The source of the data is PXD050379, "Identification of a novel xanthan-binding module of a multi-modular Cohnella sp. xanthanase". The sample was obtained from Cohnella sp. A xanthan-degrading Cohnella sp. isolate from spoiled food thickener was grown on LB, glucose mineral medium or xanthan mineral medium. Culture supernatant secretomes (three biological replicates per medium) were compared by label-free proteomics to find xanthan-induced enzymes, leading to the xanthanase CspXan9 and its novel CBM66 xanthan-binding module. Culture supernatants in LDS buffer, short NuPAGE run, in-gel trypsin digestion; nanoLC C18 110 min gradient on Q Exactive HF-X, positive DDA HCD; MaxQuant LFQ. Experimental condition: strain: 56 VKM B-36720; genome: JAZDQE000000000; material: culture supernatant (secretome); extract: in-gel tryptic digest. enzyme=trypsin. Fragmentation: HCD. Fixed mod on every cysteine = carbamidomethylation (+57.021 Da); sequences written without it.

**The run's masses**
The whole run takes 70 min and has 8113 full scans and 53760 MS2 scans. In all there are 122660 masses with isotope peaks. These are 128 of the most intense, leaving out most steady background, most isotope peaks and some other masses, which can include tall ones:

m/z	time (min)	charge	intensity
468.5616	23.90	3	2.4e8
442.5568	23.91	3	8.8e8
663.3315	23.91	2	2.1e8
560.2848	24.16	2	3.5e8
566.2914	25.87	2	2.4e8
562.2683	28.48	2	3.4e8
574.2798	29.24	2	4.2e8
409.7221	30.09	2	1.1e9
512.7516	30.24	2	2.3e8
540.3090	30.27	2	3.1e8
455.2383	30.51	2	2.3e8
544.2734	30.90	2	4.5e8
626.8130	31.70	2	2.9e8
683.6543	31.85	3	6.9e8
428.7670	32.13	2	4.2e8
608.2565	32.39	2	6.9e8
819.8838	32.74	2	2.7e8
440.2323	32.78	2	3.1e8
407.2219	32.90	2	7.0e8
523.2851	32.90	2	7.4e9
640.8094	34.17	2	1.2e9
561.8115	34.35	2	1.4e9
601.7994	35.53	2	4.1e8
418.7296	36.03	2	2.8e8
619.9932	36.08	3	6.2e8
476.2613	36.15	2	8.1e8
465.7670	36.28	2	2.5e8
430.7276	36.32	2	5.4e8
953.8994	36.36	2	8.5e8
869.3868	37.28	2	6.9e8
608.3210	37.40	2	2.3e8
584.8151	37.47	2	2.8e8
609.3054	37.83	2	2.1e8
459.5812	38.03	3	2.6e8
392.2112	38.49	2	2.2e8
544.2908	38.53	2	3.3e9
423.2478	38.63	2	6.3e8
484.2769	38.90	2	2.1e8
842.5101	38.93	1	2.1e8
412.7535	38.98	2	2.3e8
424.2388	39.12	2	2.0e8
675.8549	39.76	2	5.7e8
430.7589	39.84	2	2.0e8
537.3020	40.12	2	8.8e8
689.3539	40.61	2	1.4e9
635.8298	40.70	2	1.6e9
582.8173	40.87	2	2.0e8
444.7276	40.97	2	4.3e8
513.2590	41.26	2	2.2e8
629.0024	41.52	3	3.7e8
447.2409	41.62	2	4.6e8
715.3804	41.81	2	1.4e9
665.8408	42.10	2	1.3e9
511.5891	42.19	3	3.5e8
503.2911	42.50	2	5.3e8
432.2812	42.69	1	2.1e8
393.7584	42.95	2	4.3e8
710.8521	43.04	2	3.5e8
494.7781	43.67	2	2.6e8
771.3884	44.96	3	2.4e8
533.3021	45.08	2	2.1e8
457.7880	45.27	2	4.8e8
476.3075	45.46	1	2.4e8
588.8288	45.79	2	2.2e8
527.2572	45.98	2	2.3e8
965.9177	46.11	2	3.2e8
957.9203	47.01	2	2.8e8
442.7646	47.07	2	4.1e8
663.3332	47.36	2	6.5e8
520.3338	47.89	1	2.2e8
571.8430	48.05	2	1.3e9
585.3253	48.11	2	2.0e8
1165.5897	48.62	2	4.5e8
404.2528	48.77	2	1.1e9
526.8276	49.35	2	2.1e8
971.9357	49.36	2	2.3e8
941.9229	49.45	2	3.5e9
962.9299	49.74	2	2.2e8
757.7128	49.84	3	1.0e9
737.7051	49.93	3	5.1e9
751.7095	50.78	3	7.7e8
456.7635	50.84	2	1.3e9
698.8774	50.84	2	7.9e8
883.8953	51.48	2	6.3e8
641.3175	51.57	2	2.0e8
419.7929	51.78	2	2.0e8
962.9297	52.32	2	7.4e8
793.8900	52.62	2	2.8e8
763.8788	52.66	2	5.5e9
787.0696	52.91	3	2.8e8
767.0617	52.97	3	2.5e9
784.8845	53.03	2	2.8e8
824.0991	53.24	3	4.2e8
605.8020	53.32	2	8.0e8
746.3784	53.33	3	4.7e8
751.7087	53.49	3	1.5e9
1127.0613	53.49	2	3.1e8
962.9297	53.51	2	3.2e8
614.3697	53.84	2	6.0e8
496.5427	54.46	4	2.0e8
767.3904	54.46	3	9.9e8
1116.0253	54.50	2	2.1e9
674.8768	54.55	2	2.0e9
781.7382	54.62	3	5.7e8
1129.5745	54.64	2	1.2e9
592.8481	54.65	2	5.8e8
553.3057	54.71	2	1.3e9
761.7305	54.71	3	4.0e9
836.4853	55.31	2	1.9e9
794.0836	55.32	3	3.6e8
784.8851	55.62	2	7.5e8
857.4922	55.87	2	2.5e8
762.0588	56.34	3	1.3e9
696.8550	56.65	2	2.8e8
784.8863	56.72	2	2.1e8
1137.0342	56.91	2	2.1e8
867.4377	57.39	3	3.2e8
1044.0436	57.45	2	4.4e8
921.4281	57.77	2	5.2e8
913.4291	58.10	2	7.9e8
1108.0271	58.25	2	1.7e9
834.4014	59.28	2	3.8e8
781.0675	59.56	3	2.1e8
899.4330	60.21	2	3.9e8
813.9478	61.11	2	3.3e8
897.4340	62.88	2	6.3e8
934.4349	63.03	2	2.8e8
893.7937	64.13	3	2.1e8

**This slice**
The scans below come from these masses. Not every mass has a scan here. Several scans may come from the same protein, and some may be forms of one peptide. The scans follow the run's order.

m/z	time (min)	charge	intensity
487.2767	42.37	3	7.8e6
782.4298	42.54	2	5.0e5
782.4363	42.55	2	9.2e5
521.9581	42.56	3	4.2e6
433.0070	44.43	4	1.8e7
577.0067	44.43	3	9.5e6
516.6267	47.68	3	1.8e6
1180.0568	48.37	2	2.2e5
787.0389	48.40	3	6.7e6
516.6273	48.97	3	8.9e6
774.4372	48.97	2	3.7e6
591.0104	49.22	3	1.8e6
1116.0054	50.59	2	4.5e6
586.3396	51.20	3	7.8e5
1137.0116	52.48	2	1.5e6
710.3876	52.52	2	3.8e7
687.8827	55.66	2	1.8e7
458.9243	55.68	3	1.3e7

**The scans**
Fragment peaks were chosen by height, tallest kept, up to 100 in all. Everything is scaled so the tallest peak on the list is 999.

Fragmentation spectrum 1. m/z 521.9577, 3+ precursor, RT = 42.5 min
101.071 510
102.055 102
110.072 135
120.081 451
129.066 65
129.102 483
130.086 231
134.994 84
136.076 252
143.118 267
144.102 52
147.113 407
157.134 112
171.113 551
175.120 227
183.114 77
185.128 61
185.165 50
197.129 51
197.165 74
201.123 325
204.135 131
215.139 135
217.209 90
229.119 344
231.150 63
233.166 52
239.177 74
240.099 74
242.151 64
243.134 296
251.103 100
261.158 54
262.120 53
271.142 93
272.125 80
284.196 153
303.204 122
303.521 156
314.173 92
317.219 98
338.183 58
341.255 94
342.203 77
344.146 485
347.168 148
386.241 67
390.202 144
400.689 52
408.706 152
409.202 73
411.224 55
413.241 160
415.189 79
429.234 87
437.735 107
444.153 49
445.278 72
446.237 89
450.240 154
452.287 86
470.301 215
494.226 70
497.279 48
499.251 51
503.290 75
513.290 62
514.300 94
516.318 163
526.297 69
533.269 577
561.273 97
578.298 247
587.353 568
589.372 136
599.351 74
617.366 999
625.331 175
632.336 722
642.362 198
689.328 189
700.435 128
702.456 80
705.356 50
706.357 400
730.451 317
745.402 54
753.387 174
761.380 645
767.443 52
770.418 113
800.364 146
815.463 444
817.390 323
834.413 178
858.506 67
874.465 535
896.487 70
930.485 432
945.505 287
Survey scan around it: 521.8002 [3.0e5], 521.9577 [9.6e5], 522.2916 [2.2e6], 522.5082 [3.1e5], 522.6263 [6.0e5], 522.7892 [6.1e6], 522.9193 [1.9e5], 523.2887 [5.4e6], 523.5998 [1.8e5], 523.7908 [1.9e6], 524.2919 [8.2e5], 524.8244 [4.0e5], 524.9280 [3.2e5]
Fragment matches: 147.11 y1 +K | 303.20 y3 +GV | 450.24 y4 +M(+15.99) | 578.30 y5 +Q | 706.36 y6 +Q | 834.41 y7 +Q | 446.24 y11 3+ | 341.26 b3 +KVI | 470.30 b4 +E | 617.37 b5 +F | 730.45 b6 +L | 858.51 b7 +Q | 129.10 y1-H2O | 130.09 y1-NH3 | 386.24 y4-CH4SO | 514.30 y5-CH4SO | 561.27 y5-NH3 | 642.36 y6-CH4SO | 689.33 y6-NH3 | 770.42 y7-CH4SO | 817.39 y7-NH3 | 409.20 y7-NH3 2+ | 452.29 b4-H2O | 599.35 b5-H2O | 589.37 a5 | 702.46 a6 | 342.20 int(VIE) | 390.20 int(IEF) | 503.29 int(IEFL) | 101.07 immonium Q | 102.06 immonium E | 120.08 immonium F
Candidates, best first: {"KVIEFLQQQM(+15.99)GVK": "almost certain"}

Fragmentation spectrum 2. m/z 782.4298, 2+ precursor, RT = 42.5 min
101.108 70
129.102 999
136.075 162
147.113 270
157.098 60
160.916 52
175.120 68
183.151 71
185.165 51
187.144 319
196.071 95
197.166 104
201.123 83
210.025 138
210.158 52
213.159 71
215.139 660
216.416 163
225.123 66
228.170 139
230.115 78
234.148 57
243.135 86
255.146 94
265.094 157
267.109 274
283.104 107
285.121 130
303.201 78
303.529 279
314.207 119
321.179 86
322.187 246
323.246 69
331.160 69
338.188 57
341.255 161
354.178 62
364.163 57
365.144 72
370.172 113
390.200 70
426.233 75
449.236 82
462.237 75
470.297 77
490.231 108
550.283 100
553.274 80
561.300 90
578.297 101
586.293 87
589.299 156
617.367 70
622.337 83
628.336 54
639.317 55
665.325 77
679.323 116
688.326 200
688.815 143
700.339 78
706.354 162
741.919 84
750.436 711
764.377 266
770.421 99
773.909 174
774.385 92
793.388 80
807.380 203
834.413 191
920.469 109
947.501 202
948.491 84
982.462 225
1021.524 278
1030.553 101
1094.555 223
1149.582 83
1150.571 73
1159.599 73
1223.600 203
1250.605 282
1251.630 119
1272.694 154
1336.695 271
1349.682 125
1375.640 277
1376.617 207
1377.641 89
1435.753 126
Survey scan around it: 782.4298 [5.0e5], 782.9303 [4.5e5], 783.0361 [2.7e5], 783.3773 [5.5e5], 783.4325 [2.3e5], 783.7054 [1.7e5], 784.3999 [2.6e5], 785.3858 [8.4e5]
Same neutral mass as scan 1, at another charge and at about the same time. The peaks in common include scan 1's b3, b4, b5, y1, y3, y5, y6 and y7.
Fragment matches: 147.11 y1 +K | 303.20 y3 +GV | 578.30 y5 +QM(+15.99) | 706.35 y6 +Q | 834.41 y7 +Q | 947.50 y8 +L | 1094.56 y9 +F | 1223.60 y10 +E | 1336.70 y11 +I | 1435.75 y12 +V | 228.17 b2 +KV | 341.26 b3 +I | 470.30 b4 +E | 617.37 b5 +F | 129.10 y1-H2O | 1272.69 y11-CH4SO | 210.16 b2-H2O | 323.25 b3-H2O | 622.34 b10-H2O 2+ | 101.11 a1 | 750.44 precursor-CH4SO 2+ | 773.91 precursor-NH3 2+ | 390.20 int(IEF)
Candidates, best first: {"KVIEFLQQQM(+15.99)GVK": "almost certain"}
Another precursor seems to contribute: TLVTQTIQETGASSK [z=2] - 215.14 b2 | 314.21 b3 | 321.18 y3 | 449.24 y5 | 550.28 y6 | 679.32 y7 | 807.38 y8 | 920.47 y9 | 1149.58 y11 | 1349.68 y13

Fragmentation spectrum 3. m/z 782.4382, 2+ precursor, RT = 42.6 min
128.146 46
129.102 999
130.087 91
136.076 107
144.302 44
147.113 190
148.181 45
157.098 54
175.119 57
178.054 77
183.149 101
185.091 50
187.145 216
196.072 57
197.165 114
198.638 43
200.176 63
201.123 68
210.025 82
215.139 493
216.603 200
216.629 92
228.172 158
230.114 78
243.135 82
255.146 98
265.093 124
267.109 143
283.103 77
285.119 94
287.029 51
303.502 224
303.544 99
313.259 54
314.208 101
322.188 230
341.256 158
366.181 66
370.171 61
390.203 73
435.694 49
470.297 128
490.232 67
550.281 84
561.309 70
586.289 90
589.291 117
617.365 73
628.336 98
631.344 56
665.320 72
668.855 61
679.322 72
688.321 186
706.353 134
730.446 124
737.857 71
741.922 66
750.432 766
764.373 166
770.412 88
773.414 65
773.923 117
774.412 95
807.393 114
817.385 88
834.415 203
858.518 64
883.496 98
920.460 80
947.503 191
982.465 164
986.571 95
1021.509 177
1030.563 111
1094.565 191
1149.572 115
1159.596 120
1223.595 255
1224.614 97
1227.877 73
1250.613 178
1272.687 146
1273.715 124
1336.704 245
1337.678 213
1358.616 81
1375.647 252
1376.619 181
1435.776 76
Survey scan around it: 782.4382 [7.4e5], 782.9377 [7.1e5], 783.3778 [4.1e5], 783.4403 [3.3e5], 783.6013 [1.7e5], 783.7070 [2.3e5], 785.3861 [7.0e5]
Same neutral mass as scan 1, at another charge and at about the same time. Shared peaks include scan 1's b3, b4, b5, b6, b7, y1, y6 and y7.
Fragment matches: 147.11 y1 +K | 706.35 y6 | 834.42 y7 +Q | 947.50 y8 +L | 1094.57 y9 +F | 1223.60 y10 +E | 1336.70 y11 +I | 668.86 y11 2+ | 1435.78 y12 +V | 228.17 b2 +KV | 341.26 b3 +I | 470.30 b4 +E | 617.37 b5 +F | 730.45 b6 +L | 858.52 b7 +Q | 986.57 b8 +Q | 631.34 b10 2+ +QM(+15.99) | 129.10 y1-H2O | 130.09 y1-NH3 | 770.41 y7-CH4SO | 817.39 y7-NH3 | 883.50 y8-CH4SO | 200.18 a2 | 313.26 a3 | 750.43 precursor-CH4SO 2+ | 773.41 precursor-H2O 2+ | 773.92 precursor-NH3 2+ | 390.20 int(IEF)
Candidates, best first: {"KVIEFLQQQM(+15.99)GVK": "highly likely"}

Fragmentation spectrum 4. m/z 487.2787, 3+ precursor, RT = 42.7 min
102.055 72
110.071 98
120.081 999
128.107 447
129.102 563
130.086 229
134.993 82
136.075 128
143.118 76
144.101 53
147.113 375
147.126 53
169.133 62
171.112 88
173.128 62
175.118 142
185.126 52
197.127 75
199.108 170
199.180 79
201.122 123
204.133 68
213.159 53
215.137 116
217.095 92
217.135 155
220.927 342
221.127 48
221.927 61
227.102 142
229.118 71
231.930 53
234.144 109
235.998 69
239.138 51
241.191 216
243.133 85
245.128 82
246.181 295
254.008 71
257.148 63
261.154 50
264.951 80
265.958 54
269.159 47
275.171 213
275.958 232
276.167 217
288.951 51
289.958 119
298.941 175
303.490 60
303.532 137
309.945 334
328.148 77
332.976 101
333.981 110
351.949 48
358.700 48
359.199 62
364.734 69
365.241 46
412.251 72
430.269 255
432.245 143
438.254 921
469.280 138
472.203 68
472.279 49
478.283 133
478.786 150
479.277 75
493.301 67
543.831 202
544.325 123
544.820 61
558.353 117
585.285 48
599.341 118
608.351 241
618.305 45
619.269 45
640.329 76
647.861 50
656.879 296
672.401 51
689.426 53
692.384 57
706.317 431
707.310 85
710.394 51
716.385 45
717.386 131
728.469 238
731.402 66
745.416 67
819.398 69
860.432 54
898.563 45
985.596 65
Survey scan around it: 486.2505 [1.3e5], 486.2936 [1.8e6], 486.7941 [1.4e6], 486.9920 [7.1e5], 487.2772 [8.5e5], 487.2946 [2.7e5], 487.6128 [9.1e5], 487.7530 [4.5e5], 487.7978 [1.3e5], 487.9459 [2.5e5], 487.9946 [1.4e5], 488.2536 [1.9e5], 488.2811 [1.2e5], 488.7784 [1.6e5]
Fragment matches: 147.11 y1 +K | 234.14 y2 +S | 430.27 y4 +PV | 558.35 y5 +K | 728.47 y7 +GI | 364.73 y7 2+ | 898.56 y9 +GI | 985.60 y10 +S | 493.30 y10 2+ | 543.83 y11 2+ +T | 608.35 y12 2+ +E | 656.88 y13 2+ +P | 438.25 y13 3+ | 245.13 b2 +FP | 619.27 b6 | 129.10 y1-H2O | 130.09 y1-NH3 | 412.25 y4-H2O | 599.34 y12-H2O 2+ | 647.86 y13-H2O 2+ | 217.14 a2 | 328.15 int(PET) | 472.20 int(PETSG) | 585.29 int(PETSGI) | 102.06 immonium E | 120.08 immonium F
Candidates, best first: {"FPETSGIGIKPVSK": "almost certain"}

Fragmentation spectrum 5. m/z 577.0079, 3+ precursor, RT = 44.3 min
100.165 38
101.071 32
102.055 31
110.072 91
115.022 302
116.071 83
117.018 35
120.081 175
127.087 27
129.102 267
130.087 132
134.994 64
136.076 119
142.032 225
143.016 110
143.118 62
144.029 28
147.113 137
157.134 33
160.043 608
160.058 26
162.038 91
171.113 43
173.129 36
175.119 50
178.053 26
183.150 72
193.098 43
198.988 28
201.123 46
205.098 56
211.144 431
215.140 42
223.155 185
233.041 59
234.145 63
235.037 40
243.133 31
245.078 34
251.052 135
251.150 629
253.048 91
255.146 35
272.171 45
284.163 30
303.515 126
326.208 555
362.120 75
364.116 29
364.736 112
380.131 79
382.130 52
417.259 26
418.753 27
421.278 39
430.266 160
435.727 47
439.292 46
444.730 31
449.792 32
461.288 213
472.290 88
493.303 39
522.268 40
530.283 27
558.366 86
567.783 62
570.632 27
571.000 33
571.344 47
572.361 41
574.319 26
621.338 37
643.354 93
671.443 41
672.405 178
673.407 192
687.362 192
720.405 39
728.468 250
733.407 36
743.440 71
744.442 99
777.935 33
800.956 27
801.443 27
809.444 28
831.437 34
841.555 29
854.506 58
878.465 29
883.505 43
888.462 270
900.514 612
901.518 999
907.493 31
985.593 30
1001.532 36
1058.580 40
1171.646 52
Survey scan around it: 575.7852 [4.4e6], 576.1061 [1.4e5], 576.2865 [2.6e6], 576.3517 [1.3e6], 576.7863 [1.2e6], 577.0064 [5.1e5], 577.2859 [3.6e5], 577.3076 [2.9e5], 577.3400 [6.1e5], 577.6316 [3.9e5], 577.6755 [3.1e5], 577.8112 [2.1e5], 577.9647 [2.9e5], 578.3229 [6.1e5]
Relative to scan 4, this peptide measures about 269.19 Da heavier. The peaks in common include that scan's y1, y2, y4, y5, y7, y7 2+, y10 and y10 2+. Moved by the same mass: that scan's b6 to 888.46 (b8 here).
Fragment matches: 147.11 y1 +K | 234.15 y2 +S | 430.27 y4 +PV | 558.37 y5 +K | 671.44 y6 +I | 728.47 y7 +G | 364.74 y7 2+ | 841.56 y8 +I | 421.28 y8 2+ | 449.79 y9 2+ +G | 985.59 y10 +S | 493.30 y10 2+ | 417.26 b3 +IRF | 643.35 b5 +PE | 831.44 b7 +TS | 888.46 b8 +G | 444.73 b8 2+ | 1001.53 b9 +I | 1058.58 b10 +G | 1171.65 b11 +I | 129.10 y1-H2O | 130.09 y1-NH3 | 127.09 b2-NH3 2+ | 435.73 b8-H2O 2+ | 571.00 precursor-H2O 3+ | 102.06 immonium E | 120.08 immonium F
Candidates, best first: {"IRFPETSGIGIKPVSK": "almost certain"}

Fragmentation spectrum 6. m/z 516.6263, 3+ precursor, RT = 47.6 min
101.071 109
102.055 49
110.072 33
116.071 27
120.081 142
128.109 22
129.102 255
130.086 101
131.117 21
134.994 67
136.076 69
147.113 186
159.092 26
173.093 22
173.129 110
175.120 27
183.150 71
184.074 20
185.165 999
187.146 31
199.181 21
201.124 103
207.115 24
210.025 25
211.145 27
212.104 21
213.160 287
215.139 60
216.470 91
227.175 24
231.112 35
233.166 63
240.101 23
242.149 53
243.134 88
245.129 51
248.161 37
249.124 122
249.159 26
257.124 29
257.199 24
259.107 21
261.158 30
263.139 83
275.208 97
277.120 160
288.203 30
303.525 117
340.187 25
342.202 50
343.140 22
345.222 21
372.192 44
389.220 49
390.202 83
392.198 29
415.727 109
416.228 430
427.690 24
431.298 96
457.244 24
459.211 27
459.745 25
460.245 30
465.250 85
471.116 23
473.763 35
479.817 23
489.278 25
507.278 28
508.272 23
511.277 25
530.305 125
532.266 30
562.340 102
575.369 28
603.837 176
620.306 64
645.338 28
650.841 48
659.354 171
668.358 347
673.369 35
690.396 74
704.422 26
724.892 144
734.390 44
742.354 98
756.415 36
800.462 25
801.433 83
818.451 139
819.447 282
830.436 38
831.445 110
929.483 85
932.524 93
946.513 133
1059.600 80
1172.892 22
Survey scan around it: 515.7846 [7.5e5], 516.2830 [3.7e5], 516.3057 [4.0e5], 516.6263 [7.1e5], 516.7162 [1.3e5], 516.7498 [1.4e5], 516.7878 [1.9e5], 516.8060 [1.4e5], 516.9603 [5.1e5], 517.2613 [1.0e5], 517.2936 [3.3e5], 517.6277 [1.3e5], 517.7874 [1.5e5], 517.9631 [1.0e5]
Fragment matches: 147.11 y1 +K | 275.21 y2 +K | 431.30 y4 +GV | 562.34 y5 +M | 690.40 y6 +Q | 818.45 y7 +Q | 946.51 y8 +Q | 473.76 y8 2+ | 1059.60 y9 +L | 530.31 y9 2+ | 603.84 y10 2+ +F | 668.36 y11 2+ +E | 724.89 y12 2+ +I | 213.16 b2 +VI | 342.20 b3 +E | 129.10 y1-H2O | 130.09 y1-NH3 | 257.20 y2-H2O | 673.37 y6-NH3 | 801.43 y7-NH3 | 929.48 y8-NH3 | 465.25 y8-NH3 2+ | 659.35 y11-H2O 2+ | 185.17 a2 | 215.14 int(IE-CO) | 233.17 int(FL-CO) | 242.15 int(LQ) | 243.13 int(IE) | 249.12 int(EF-CO) | 257.12 int(QQ) | 259.11 int(EF-H2O) | 261.16 int(FL) | 277.12 int(EF) | 372.19 int(IEF-H2O) | 389.22 int(FLQ) | 390.20 int(IEF) | 101.07 immonium Q | 102.06 immonium E | 120.08 immonium F
Candidates, best first: {"VIEFLQQQMGVKK": "almost certain"}

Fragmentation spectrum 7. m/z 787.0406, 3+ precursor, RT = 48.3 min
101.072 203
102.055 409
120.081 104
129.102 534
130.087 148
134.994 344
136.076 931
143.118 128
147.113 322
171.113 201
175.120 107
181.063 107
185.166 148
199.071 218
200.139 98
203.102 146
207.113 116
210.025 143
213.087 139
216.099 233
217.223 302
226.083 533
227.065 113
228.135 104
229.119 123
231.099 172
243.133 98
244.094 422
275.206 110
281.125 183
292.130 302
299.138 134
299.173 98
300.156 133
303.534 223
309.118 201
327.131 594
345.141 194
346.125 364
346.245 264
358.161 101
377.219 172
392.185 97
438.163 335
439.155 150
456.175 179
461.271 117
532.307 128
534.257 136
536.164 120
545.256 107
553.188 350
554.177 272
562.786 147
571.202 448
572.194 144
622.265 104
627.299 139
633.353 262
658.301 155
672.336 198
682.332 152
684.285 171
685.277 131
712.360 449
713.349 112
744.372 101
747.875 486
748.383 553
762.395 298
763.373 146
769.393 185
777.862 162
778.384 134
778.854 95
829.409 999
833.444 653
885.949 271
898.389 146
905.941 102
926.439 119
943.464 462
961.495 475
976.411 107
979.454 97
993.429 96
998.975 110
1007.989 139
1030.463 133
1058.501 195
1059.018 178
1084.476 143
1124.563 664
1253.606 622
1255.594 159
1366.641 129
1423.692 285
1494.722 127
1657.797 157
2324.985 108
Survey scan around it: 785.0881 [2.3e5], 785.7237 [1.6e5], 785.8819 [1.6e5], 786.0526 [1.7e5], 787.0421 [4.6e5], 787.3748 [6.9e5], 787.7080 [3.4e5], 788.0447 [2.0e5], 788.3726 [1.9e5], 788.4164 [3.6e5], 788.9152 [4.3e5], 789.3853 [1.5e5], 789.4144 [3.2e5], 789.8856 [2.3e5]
Fragment matches: 147.11 y1 +K | 275.21 y2 +K | 346.25 y3 +A | 461.27 y4 +D | 532.31 y5 +A | 633.35 y6 +T | 762.40 y7 +E | 833.44 y8 +A | 961.50 y9 +Q | 1124.56 y10 +Y | 562.79 y10 2+ | 1253.61 y11 +E | 627.30 y11 2+ | 1423.69 y13 +GI | 712.36 y13 2+ | 1494.72 y14 +A | 747.88 y14 2+ | 1657.80 y15 +Y | 829.41 y15 2+ | 885.95 y16 2+ +I | 943.46 y17 2+ +D | 1007.99 y18 2+ +E | 1058.50 y19 2+ +T | 244.09 b2 +EN | 345.14 b3 +T | 993.43 b9 | 129.10 y1-H2O | 130.09 y1-NH3 | 998.98 y18-H2O 2+ | 226.08 b2-H2O | 227.07 b2-NH3 | 327.13 b3-H2O | 456.18 b4-H2O | 571.20 b5-H2O | 572.19 b5-NH3 | 684.29 b6-H2O | 685.28 b6-NH3 | 102.06 a1 | 216.10 a2 | 143.12 int(GI-CO) | 171.11 int(GI) | 200.14 int(AK) | 203.10 int(TE-CO) | 213.09 int(TE-H2O) | 229.12 int(DI) | 231.10 int(TE) | 243.13 int(IE) | 292.13 int(YQ) | 300.16 int(GIE) | 346.13 int(TED) | 358.16 int(EDI) | 392.19 int(DIY) | 534.26 int(IEYQ) | 101.07 immonium Q | 136.08 immonium Y | 748.38 y14 2+ isotope
Candidates, best first: {"ENTEDIYAGIEYQAETADAKK": "almost certain"}

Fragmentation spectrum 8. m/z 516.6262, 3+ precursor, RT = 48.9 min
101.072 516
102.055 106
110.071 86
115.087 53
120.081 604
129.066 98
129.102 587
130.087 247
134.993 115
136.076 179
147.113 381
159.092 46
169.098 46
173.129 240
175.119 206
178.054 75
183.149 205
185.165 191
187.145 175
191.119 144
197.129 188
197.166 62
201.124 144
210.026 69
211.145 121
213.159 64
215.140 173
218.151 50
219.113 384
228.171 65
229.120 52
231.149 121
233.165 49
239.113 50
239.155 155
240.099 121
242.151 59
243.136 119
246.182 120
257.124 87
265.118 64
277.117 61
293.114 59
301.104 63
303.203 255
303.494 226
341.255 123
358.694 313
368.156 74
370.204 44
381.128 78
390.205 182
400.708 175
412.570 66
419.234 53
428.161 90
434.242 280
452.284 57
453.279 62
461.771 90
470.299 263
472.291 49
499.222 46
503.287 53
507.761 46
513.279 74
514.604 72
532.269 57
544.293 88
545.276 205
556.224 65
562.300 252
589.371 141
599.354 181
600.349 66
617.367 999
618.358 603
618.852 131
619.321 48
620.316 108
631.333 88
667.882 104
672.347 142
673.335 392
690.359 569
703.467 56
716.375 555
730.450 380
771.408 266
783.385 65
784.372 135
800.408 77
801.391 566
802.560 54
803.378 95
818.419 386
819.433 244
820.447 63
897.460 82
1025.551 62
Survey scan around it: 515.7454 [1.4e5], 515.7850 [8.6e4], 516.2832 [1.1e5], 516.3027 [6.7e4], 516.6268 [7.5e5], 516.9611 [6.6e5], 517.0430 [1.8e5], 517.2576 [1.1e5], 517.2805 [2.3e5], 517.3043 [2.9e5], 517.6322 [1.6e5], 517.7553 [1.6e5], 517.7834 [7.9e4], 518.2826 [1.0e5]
Relative to scan 2, this peptide measures about 15.99 Da lighter. Recurring here: scan 2's b2, b3, b4, b5, y1 and y3. Moved by the same mass: scan 2's y5 to 562.30, y6 to 690.36, y7 to 818.42.
Fragment matches: 147.11 y1 +K | 246.18 y2 +V | 303.20 y3 +G | 434.24 y4 +M | 562.30 y5 +Q | 690.36 y6 +Q | 818.42 y7 +Q | 228.17 b2 +KV | 341.26 b3 +I | 470.30 b4 +E | 617.37 b5 +F | 730.45 b6 +L | 129.10 y1-H2O | 130.09 y1-NH3 | 545.28 y5-NH3 | 673.34 y6-NH3 | 801.39 y7-NH3 | 211.15 b2-NH3 | 452.28 b4-H2O | 599.35 b5-H2O | 589.37 a5 | 390.21 int(IEF) | 503.29 int(IEFL) | 101.07 immonium Q | 102.06 immonium E | 120.08 immonium F
Candidates, best first: {"KVIEFLQQQMGVK": "almost certain"}

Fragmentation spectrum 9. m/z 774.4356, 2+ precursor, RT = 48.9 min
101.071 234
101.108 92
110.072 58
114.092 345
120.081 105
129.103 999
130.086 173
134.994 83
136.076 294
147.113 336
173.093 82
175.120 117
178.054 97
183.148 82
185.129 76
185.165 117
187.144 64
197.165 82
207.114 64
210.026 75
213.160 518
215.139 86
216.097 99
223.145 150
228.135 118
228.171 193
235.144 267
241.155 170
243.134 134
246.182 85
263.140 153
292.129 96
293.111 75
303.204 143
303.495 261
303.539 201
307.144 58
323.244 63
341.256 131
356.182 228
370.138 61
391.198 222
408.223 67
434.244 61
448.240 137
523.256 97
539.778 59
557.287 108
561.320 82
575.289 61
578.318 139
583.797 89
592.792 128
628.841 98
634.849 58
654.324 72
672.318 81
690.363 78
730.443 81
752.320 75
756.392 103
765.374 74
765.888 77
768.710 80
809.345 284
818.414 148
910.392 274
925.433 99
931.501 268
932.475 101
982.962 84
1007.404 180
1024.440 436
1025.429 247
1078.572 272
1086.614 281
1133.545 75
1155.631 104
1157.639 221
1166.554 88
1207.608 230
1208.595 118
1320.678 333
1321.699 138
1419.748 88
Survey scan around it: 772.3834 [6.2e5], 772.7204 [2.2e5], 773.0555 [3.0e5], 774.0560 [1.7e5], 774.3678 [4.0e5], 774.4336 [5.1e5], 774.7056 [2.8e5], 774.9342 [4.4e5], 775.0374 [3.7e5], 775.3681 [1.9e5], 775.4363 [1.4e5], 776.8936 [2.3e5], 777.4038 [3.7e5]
The same neutral mass as scan 8, in a different charge state and at about the same time. The peaks in common include that scan's b3, b6, y1, y2, y3, y4, y6 and y7.
Fragment matches: 147.11 y1 +K | 246.18 y2 +V | 303.20 y3 +G | 434.24 y4 +M | 690.36 y6 +QQ | 818.41 y7 +Q | 931.50 y8 +L | 1078.57 y9 +F | 1207.61 y10 +E | 1320.68 y11 +I | 1419.75 y12 +V | 228.17 b2 +KV | 341.26 b3 +I | 730.44 b6 +EFL | 129.10 y1-H2O | 130.09 y1-NH3 | 323.24 b3-H2O | 101.11 a1 | 101.07 immonium Q | 120.08 immonium F
Candidates, best first: {"KVIEFLQQQMGVK": "almost certain"}

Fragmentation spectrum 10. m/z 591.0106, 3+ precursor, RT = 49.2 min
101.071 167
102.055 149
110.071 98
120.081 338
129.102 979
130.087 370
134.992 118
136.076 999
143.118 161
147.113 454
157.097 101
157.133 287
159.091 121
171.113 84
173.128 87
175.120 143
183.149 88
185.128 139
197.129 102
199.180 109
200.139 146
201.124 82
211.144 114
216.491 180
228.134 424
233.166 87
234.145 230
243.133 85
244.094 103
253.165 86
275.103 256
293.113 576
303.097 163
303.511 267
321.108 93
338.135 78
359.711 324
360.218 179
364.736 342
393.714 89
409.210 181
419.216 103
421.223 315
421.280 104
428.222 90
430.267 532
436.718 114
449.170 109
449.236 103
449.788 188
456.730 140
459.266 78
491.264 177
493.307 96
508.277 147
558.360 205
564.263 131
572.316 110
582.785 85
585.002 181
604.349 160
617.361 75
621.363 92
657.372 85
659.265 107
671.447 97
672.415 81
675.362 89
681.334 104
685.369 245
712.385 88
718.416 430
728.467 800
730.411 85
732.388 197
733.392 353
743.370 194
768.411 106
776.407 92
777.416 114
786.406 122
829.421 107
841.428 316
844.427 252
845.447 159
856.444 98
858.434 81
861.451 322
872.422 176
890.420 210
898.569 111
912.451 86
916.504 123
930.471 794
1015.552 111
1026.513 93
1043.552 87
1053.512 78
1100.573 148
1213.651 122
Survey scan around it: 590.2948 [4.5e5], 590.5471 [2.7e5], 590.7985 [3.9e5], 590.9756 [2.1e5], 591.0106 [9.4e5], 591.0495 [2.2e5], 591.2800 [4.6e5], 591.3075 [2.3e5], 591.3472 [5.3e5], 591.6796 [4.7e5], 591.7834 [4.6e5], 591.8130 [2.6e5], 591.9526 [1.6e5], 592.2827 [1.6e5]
Fragment matches: 147.11 y1 +K | 234.15 y2 +S | 430.27 y4 +PV | 558.36 y5 +K | 671.45 y6 +I | 728.47 y7 +G | 364.74 y7 2+ | 421.28 y8 2+ +I | 898.57 y9 +G | 449.79 y9 2+ | 493.31 y10 2+ +S | 730.41 y14 2+ | 459.27 b3 +(+42.01)-IRF | 685.37 b5 +PE | 786.41 b6 +T | 393.71 b6 2+ | 930.47 b8 +SG | 1043.55 b9 +I | 1100.57 b10 +G | 1213.65 b11 +I | 129.10 y1-H2O | 130.09 y1-NH3 | 768.41 b6-H2O | 428.22 b7-H2O 2+ | 912.45 b8-H2O | 456.73 b8-H2O 2+ | 1026.51 b9-NH3 | 657.37 a5 | 1015.55 a9 | 585.00 precursor-H2O 3+ | 228.13 int(GIG) | 102.06 immonium E | 120.08 immonium F
Candidates, best first: {"(+42.01)-IRFPETSGIGIKPVSK": "about even"}

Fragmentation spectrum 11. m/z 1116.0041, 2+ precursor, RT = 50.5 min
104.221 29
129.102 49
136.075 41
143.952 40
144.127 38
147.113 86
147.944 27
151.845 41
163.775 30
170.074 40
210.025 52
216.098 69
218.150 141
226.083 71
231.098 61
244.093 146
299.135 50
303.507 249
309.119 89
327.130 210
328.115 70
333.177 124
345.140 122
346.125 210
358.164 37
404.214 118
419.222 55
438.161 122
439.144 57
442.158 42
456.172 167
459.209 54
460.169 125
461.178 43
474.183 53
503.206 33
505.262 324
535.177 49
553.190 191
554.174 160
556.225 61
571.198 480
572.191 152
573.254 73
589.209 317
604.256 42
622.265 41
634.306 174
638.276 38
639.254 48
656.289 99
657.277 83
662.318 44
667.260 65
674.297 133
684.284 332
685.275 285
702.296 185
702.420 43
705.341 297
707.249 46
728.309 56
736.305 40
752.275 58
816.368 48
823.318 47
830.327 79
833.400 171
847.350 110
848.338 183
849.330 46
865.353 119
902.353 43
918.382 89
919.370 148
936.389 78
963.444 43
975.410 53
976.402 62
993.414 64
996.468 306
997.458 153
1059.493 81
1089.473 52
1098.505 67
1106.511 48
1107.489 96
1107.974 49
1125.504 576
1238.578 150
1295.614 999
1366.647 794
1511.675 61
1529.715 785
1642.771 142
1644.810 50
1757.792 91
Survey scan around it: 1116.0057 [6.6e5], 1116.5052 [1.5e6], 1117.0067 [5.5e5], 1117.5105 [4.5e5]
Relative to scan 7, this peptide measures about 128.11 Da lighter. Recurring here: scan 7's b2, b3, b9 and y1. Moved by the same mass: that scan's y8 to 705.34 (y7 here), y9 to 833.40 (y8 here), y10 to 996.47 (y9 here), y11 to 1125.50 (y10 here), y15 to 1529.72 (y14 here).
Fragment matches: 147.11 y1 +K | 218.15 y2 +A | 333.18 y3 +D | 404.21 y4 +A | 505.26 y5 +T | 634.31 y6 +E | 705.34 y7 +A | 833.40 y8 +Q | 996.47 y9 +Y | 1125.50 y10 +E | 1238.58 y11 +I | 1295.61 y12 +G | 1366.65 y13 +A | 1529.72 y14 +Y | 244.09 b2 +EN | 345.14 b3 +T | 474.18 b4 +E | 589.21 b5 +D | 702.30 b6 +I | 865.35 b7 +Y | 936.39 b8 +A | 993.41 b9 +G | 1106.51 b10 +I | 129.10 y1-H2O | 816.37 y8-NH3 | 226.08 b2-H2O | 327.13 b3-H2O | 328.12 b3-NH3 | 456.17 b4-H2O | 571.20 b5-H2O | 572.19 b5-NH3 | 684.28 b6-H2O | 685.28 b6-NH3 | 847.35 b7-H2O | 848.34 b7-NH3 | 918.38 b8-H2O | 919.37 b8-NH3 | 975.41 b9-H2O | 976.40 b9-NH3 | 1089.47 b10-NH3 | 216.10 a2 | 674.30 a6 | 1107.49 precursor-NH3 2+ | 231.10 int(TE) | 346.13 int(TED) | 459.21 int(TEDI) | 460.17 int(NTED) | 136.08 immonium Y
Candidates, best first: {"ENTEDIYAGIEYQAETADAK": "almost certain"}

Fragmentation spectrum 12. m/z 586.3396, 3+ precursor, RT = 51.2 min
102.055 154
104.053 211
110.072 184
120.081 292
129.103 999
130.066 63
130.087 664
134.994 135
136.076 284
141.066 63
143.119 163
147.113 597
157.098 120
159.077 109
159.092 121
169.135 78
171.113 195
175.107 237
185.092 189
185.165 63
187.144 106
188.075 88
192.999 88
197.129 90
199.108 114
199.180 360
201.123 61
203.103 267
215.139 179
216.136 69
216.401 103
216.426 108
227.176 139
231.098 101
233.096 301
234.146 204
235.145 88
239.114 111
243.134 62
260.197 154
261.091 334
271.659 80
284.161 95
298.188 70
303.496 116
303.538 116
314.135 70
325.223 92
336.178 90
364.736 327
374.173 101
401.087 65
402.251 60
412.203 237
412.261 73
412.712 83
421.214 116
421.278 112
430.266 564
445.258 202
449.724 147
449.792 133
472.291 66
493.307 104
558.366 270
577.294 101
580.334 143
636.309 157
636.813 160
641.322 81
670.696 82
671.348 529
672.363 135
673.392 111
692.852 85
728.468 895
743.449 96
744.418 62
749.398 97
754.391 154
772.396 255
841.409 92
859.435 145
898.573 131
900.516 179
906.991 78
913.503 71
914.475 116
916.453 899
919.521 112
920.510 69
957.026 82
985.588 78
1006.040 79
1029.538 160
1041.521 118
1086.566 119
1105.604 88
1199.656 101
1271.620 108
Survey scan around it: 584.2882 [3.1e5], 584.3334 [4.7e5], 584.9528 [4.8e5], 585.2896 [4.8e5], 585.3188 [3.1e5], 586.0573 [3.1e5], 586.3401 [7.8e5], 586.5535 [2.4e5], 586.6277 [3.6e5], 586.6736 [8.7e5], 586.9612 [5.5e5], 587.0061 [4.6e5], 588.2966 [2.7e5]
Against scan 5, this peptide measures about 28.00 Da heavier. Recurring here: that scan's y4, y5, y7, y7 2+, y8 2+, y9 2+, y10 and y10 2+. Moved by the same mass: scan 5's b3 to 445.26, b5 to 671.35, b7 to 859.44, b8 to 916.45, b9 to 1029.54.
Fragment matches: 147.11 y1 +K | 234.15 y2 +S | 430.27 y4 +PV | 558.37 y5 +K | 728.47 y7 +GI | 364.74 y7 2+ | 421.28 y8 2+ +I | 898.57 y9 +G | 449.79 y9 2+ | 985.59 y10 +S | 493.31 y10 2+ | 298.19 b2 +(+27.99)-IR | 445.26 b3 +F | 271.66 b4 2+ +P | 671.35 b5 +E | 336.18 b5 2+ | 772.40 b6 +T | 859.44 b7 +S | 916.45 b8 +G | 1029.54 b9 +I | 1086.57 b10 +G | 1199.66 b11 +I | 129.10 y1-H2O | 130.09 y1-NH3 | 216.14 y2-H2O | 412.26 y4-H2O | 754.39 b6-H2O | 841.41 b7-H2O | 421.21 b7-H2O 2+ | 449.72 b8-H2O 2+ | 580.33 precursor-H2O 3+ | 143.12 int(GI-CO) | 169.14 int(PV-CO) | 171.11 int(GI) | 197.13 int(PV) | 203.10 int(ET-CO) | 231.10 int(ET) | 284.16 int(PVS) | 325.22 int(KPV) | 374.17 int(FPE) | 102.06 immonium E | 120.08 immonium F
Candidates, best first: {"(+27.99)-IRFPETSGIGIKPVSK": "more likely than not"}

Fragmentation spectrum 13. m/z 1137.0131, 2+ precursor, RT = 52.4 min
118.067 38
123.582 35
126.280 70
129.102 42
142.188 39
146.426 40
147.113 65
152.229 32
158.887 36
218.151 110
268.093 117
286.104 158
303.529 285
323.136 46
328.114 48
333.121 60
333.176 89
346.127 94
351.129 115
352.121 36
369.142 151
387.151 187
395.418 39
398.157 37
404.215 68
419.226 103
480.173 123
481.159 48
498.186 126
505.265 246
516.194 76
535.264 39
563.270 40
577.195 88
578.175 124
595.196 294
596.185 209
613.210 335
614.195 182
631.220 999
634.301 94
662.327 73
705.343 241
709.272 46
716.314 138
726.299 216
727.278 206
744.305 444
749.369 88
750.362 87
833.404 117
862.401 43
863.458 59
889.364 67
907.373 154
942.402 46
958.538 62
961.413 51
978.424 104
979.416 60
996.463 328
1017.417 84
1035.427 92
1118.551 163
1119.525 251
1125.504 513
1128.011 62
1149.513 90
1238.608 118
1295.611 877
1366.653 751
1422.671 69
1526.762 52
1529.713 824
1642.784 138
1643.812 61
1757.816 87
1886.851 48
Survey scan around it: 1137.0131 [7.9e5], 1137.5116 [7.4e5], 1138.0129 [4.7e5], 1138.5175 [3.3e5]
Against scan 11, this peptide measures about 42.02 Da heavier. The peaks in common include scan 11's y6, y7, y8, y9, y10, y12, y13 and y14. Moved by the same mass: that scan's b2 to 286.10, b3 to 387.15, b4 to 516.19, b5 to 631.22, b6 to 744.31.
Fragment matches: 147.11 y1 +K | 218.15 y2 +A | 333.18 y3 +D | 404.22 y4 +A | 505.27 y5 +T | 634.30 y6 +E | 705.34 y7 +A | 833.40 y8 +Q | 996.46 y9 +Y | 1125.50 y10 +E | 1238.61 y11 +I | 1295.61 y12 +G | 1366.65 y13 +A | 1529.71 y14 +Y | 1642.78 y15 +I | 1757.82 y16 +D | 1886.85 y17 +E | 286.10 b2 +(+42.01)-EN | 387.15 b3 +T | 516.19 b4 +E | 631.22 b5 +D | 744.31 b6 +I | 907.37 b7 +Y | 1035.43 b9 +AG | 129.10 y1-H2O | 268.09 b2-H2O | 369.14 b3-H2O | 498.19 b4-H2O | 613.21 b5-H2O | 614.20 b5-NH3 | 726.30 b6-H2O | 727.28 b6-NH3 | 889.36 b7-H2O | 1017.42 b9-H2O | 716.31 a6 | 1128.01 precursor-H2O 2+ | 328.11 int(TED-H2O) | 346.13 int(TED)
Candidates, best first: {"(+42.01)-ENTEDIYAGIEYQAETADAK": "more likely than not"}

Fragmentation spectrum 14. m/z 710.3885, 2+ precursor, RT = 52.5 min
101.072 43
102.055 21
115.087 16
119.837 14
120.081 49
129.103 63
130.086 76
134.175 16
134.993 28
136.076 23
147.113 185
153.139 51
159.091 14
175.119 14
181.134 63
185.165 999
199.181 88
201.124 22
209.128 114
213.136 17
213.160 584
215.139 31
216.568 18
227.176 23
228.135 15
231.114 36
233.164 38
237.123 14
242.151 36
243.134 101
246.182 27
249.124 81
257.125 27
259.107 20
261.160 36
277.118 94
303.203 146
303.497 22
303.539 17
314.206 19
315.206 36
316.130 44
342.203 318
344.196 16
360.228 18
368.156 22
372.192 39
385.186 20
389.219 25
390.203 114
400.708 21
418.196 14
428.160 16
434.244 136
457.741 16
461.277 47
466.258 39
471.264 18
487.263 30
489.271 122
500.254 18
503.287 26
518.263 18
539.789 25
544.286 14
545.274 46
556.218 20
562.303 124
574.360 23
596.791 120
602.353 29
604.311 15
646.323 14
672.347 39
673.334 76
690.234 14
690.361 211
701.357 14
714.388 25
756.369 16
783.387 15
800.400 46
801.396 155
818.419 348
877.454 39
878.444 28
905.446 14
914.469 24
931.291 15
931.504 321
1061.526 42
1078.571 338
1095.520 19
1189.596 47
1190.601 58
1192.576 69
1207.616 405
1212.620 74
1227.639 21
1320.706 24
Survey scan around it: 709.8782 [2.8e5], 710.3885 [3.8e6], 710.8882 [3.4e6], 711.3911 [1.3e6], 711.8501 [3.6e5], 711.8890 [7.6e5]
Relative to scan 9, the neutral mass is about 128.09 Da lighter. Shared peaks include scan 9's y3, y4, y6, y7, y8, y9, y10 and y11. Shifted by that mass: scan 9's b3 to 213.16 (b2 here), b6 to 602.35 (b5 here).
Fragment matches: 147.11 y1 +K | 246.18 y2 +V | 303.20 y3 +G | 434.24 y4 +M | 562.30 y5 +Q | 690.36 y6 +Q | 818.42 y7 +Q | 931.50 y8 +L | 466.26 y8 2+ | 1078.57 y9 +F | 539.79 y9 2+ | 1207.62 y10 +E | 604.31 y10 2+ | 1320.71 y11 +I | 213.16 b2 +VI | 342.20 b3 +E | 489.27 b4 +F | 602.35 b5 +L | 129.10 y1-H2O | 130.09 y1-NH3 | 545.27 y5-NH3 | 673.33 y6-NH3 | 801.40 y7-NH3 | 914.47 y8-NH3 | 457.74 y8-NH3 2+ | 1189.60 y10-H2O | 471.26 b4-H2O | 185.17 a2 | 314.21 a3 | 461.28 a4 | 574.36 a5 | 215.14 int(IE-CO) | 233.16 int(FL-CO) | 242.15 int(LQ) | 243.13 int(IE) | 249.12 int(EF-CO) | 257.13 int(QQ) | 259.11 int(EF-H2O) | 261.16 int(FL) | 277.12 int(EF) | 372.19 int(IEF-H2O) | 385.19 int(QQQ) | 389.22 int(FLQ) | 390.20 int(IEF) | 503.29 int(IEFL) | 518.26 int(EFLQ) | 101.07 immonium Q | 102.06 immonium E | 120.08 immonium F | 1190.60 y10-H2O isotope
Candidates, best first: {"VIEFLQQQMGVK": "almost certain"}

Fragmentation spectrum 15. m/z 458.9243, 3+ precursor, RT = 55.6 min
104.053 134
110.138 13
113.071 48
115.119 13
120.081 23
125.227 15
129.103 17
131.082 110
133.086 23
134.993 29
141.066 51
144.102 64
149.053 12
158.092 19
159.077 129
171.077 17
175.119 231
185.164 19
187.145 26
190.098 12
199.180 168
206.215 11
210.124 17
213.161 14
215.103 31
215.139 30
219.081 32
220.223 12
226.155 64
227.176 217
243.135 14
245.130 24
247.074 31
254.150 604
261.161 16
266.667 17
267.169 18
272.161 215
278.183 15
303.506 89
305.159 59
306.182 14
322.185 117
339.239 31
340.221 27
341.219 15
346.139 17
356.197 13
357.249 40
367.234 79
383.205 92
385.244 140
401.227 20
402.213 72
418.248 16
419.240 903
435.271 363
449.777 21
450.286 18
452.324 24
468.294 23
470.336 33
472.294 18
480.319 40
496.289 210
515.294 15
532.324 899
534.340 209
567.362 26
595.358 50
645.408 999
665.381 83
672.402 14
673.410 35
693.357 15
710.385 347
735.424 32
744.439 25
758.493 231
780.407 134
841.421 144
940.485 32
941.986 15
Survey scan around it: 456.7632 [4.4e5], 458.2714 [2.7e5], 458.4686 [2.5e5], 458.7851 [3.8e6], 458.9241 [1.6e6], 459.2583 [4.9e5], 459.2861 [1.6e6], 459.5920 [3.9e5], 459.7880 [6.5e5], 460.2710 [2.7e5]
Fragment matches: 175.12 y1 +R | 322.19 y2 +F | 435.27 y3 +I | 534.34 y4 +V | 665.38 y5 +M | 780.41 y6 +D | 383.21 b3 +RPE | 496.29 b4 +L | 595.36 b5 +V | 710.39 b6 +D | 841.42 b7 +M | 940.49 b8 +V | 158.09 y1-NH3 | 305.16 y2-NH3 | 418.25 y3-NH3 | 693.36 b6-NH3 | 468.29 a4 | 567.36 a5 | 104.05 immonium M | 120.08 immonium F
Candidates, best first: {"RPELVDMVIFR": "almost certain"}

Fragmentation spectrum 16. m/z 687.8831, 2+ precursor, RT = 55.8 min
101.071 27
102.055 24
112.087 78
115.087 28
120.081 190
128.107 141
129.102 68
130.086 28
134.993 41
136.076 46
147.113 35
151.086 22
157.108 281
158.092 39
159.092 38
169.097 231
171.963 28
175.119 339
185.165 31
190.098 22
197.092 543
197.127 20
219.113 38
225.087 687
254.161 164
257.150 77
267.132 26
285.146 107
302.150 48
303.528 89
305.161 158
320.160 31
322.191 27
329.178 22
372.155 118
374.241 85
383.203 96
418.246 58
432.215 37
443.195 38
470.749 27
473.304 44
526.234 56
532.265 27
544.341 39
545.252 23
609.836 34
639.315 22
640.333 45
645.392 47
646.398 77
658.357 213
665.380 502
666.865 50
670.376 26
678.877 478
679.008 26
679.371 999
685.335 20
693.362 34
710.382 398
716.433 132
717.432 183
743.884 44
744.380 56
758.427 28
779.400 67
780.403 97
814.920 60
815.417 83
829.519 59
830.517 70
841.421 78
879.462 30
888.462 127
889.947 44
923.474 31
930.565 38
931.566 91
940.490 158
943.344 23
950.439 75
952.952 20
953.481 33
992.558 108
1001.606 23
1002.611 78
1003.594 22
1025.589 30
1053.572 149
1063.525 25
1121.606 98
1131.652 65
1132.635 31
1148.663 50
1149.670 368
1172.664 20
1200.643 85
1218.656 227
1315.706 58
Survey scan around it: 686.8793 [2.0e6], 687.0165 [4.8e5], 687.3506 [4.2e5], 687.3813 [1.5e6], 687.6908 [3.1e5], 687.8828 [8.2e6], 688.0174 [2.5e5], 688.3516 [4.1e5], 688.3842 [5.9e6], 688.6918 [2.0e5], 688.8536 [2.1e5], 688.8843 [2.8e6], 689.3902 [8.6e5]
The same neutral mass as scan 15, at another charge and at about the same time. Shared peaks include scan 15's b3, b6, b7, b8, y1, y2, y5 and y6.
Fragment matches: 175.12 y1 +R | 322.19 y2 +F | 665.38 y5 +MVI | 780.40 y6 +D | 879.46 y7 +V | 992.56 y8 +L | 1121.61 y9 +E | 1218.66 y10 +P | 609.84 y10 2+ | 254.16 b2 +RP | 383.20 b3 +E | 710.38 b6 +LVD | 841.42 b7 +M | 940.49 b8 +V | 470.75 b8 2+ | 1053.57 b9 +I | 1200.64 b10 +F | 157.11 y1-H2O | 158.09 y1-NH3 | 305.16 y2-NH3 | 418.25 y3-NH3 | 693.36 b6-NH3 | 923.47 b8-NH3 | 678.88 precursor-H2O 2+ | 679.37 precursor-NH3 2+ | 102.06 immonium E | 112.09 immonium R-NH3 | 120.08 immonium F
Candidates, best first: {"RPELVDMVIFR": "almost certain"}

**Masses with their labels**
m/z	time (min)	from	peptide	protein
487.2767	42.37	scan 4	FPETSGIGIKPVSK	icd
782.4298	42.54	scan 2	KVIEFLQQQM(+15.99)GVK	icd
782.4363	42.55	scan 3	KVIEFLQQQM(+15.99)GVK	icd
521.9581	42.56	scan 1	KVIEFLQQQM(+15.99)GVK	icd
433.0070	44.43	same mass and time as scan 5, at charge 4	IRFPETSGIGIKPVSK	icd
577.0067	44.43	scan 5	IRFPETSGIGIKPVSK	icd
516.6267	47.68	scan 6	VIEFLQQQMGVKK	icd
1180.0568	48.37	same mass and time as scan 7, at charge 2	ENTEDIYAGIEYQAETADAKK	icd
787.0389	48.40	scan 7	ENTEDIYAGIEYQAETADAKK	icd
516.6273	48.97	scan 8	KVIEFLQQQMGVK	icd
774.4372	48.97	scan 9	KVIEFLQQQMGVK	icd
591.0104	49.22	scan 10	(+42.01)-IRFPETSGIGIKPVSK (only a guess)	icd, if the peptide is right
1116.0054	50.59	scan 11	ENTEDIYAGIEYQAETADAK	icd
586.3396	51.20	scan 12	(+27.99)-IRFPETSGIGIKPVSK (uncertain)	icd, if the peptide is right
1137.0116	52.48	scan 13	(+42.01)-ENTEDIYAGIEYQAETADAK (uncertain)	icd, if the peptide is right
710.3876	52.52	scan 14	VIEFLQQQMGVK	icd
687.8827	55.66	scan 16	RPELVDMVIFR	icd
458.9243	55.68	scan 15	RPELVDMVIFR	icd

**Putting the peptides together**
- Scans 1, 2, 3, 4, 5, 6, 7, 8, 9, 11, 14, 15 and 16: 8 peptides of Isocitrate dehydrogenase [NADP] (icd, A0ABT6TD27, Cohnella hashimotonis). These scans cover residues 143-203 of its 431 residues. Scans 10, 12 and 13 may belong here too.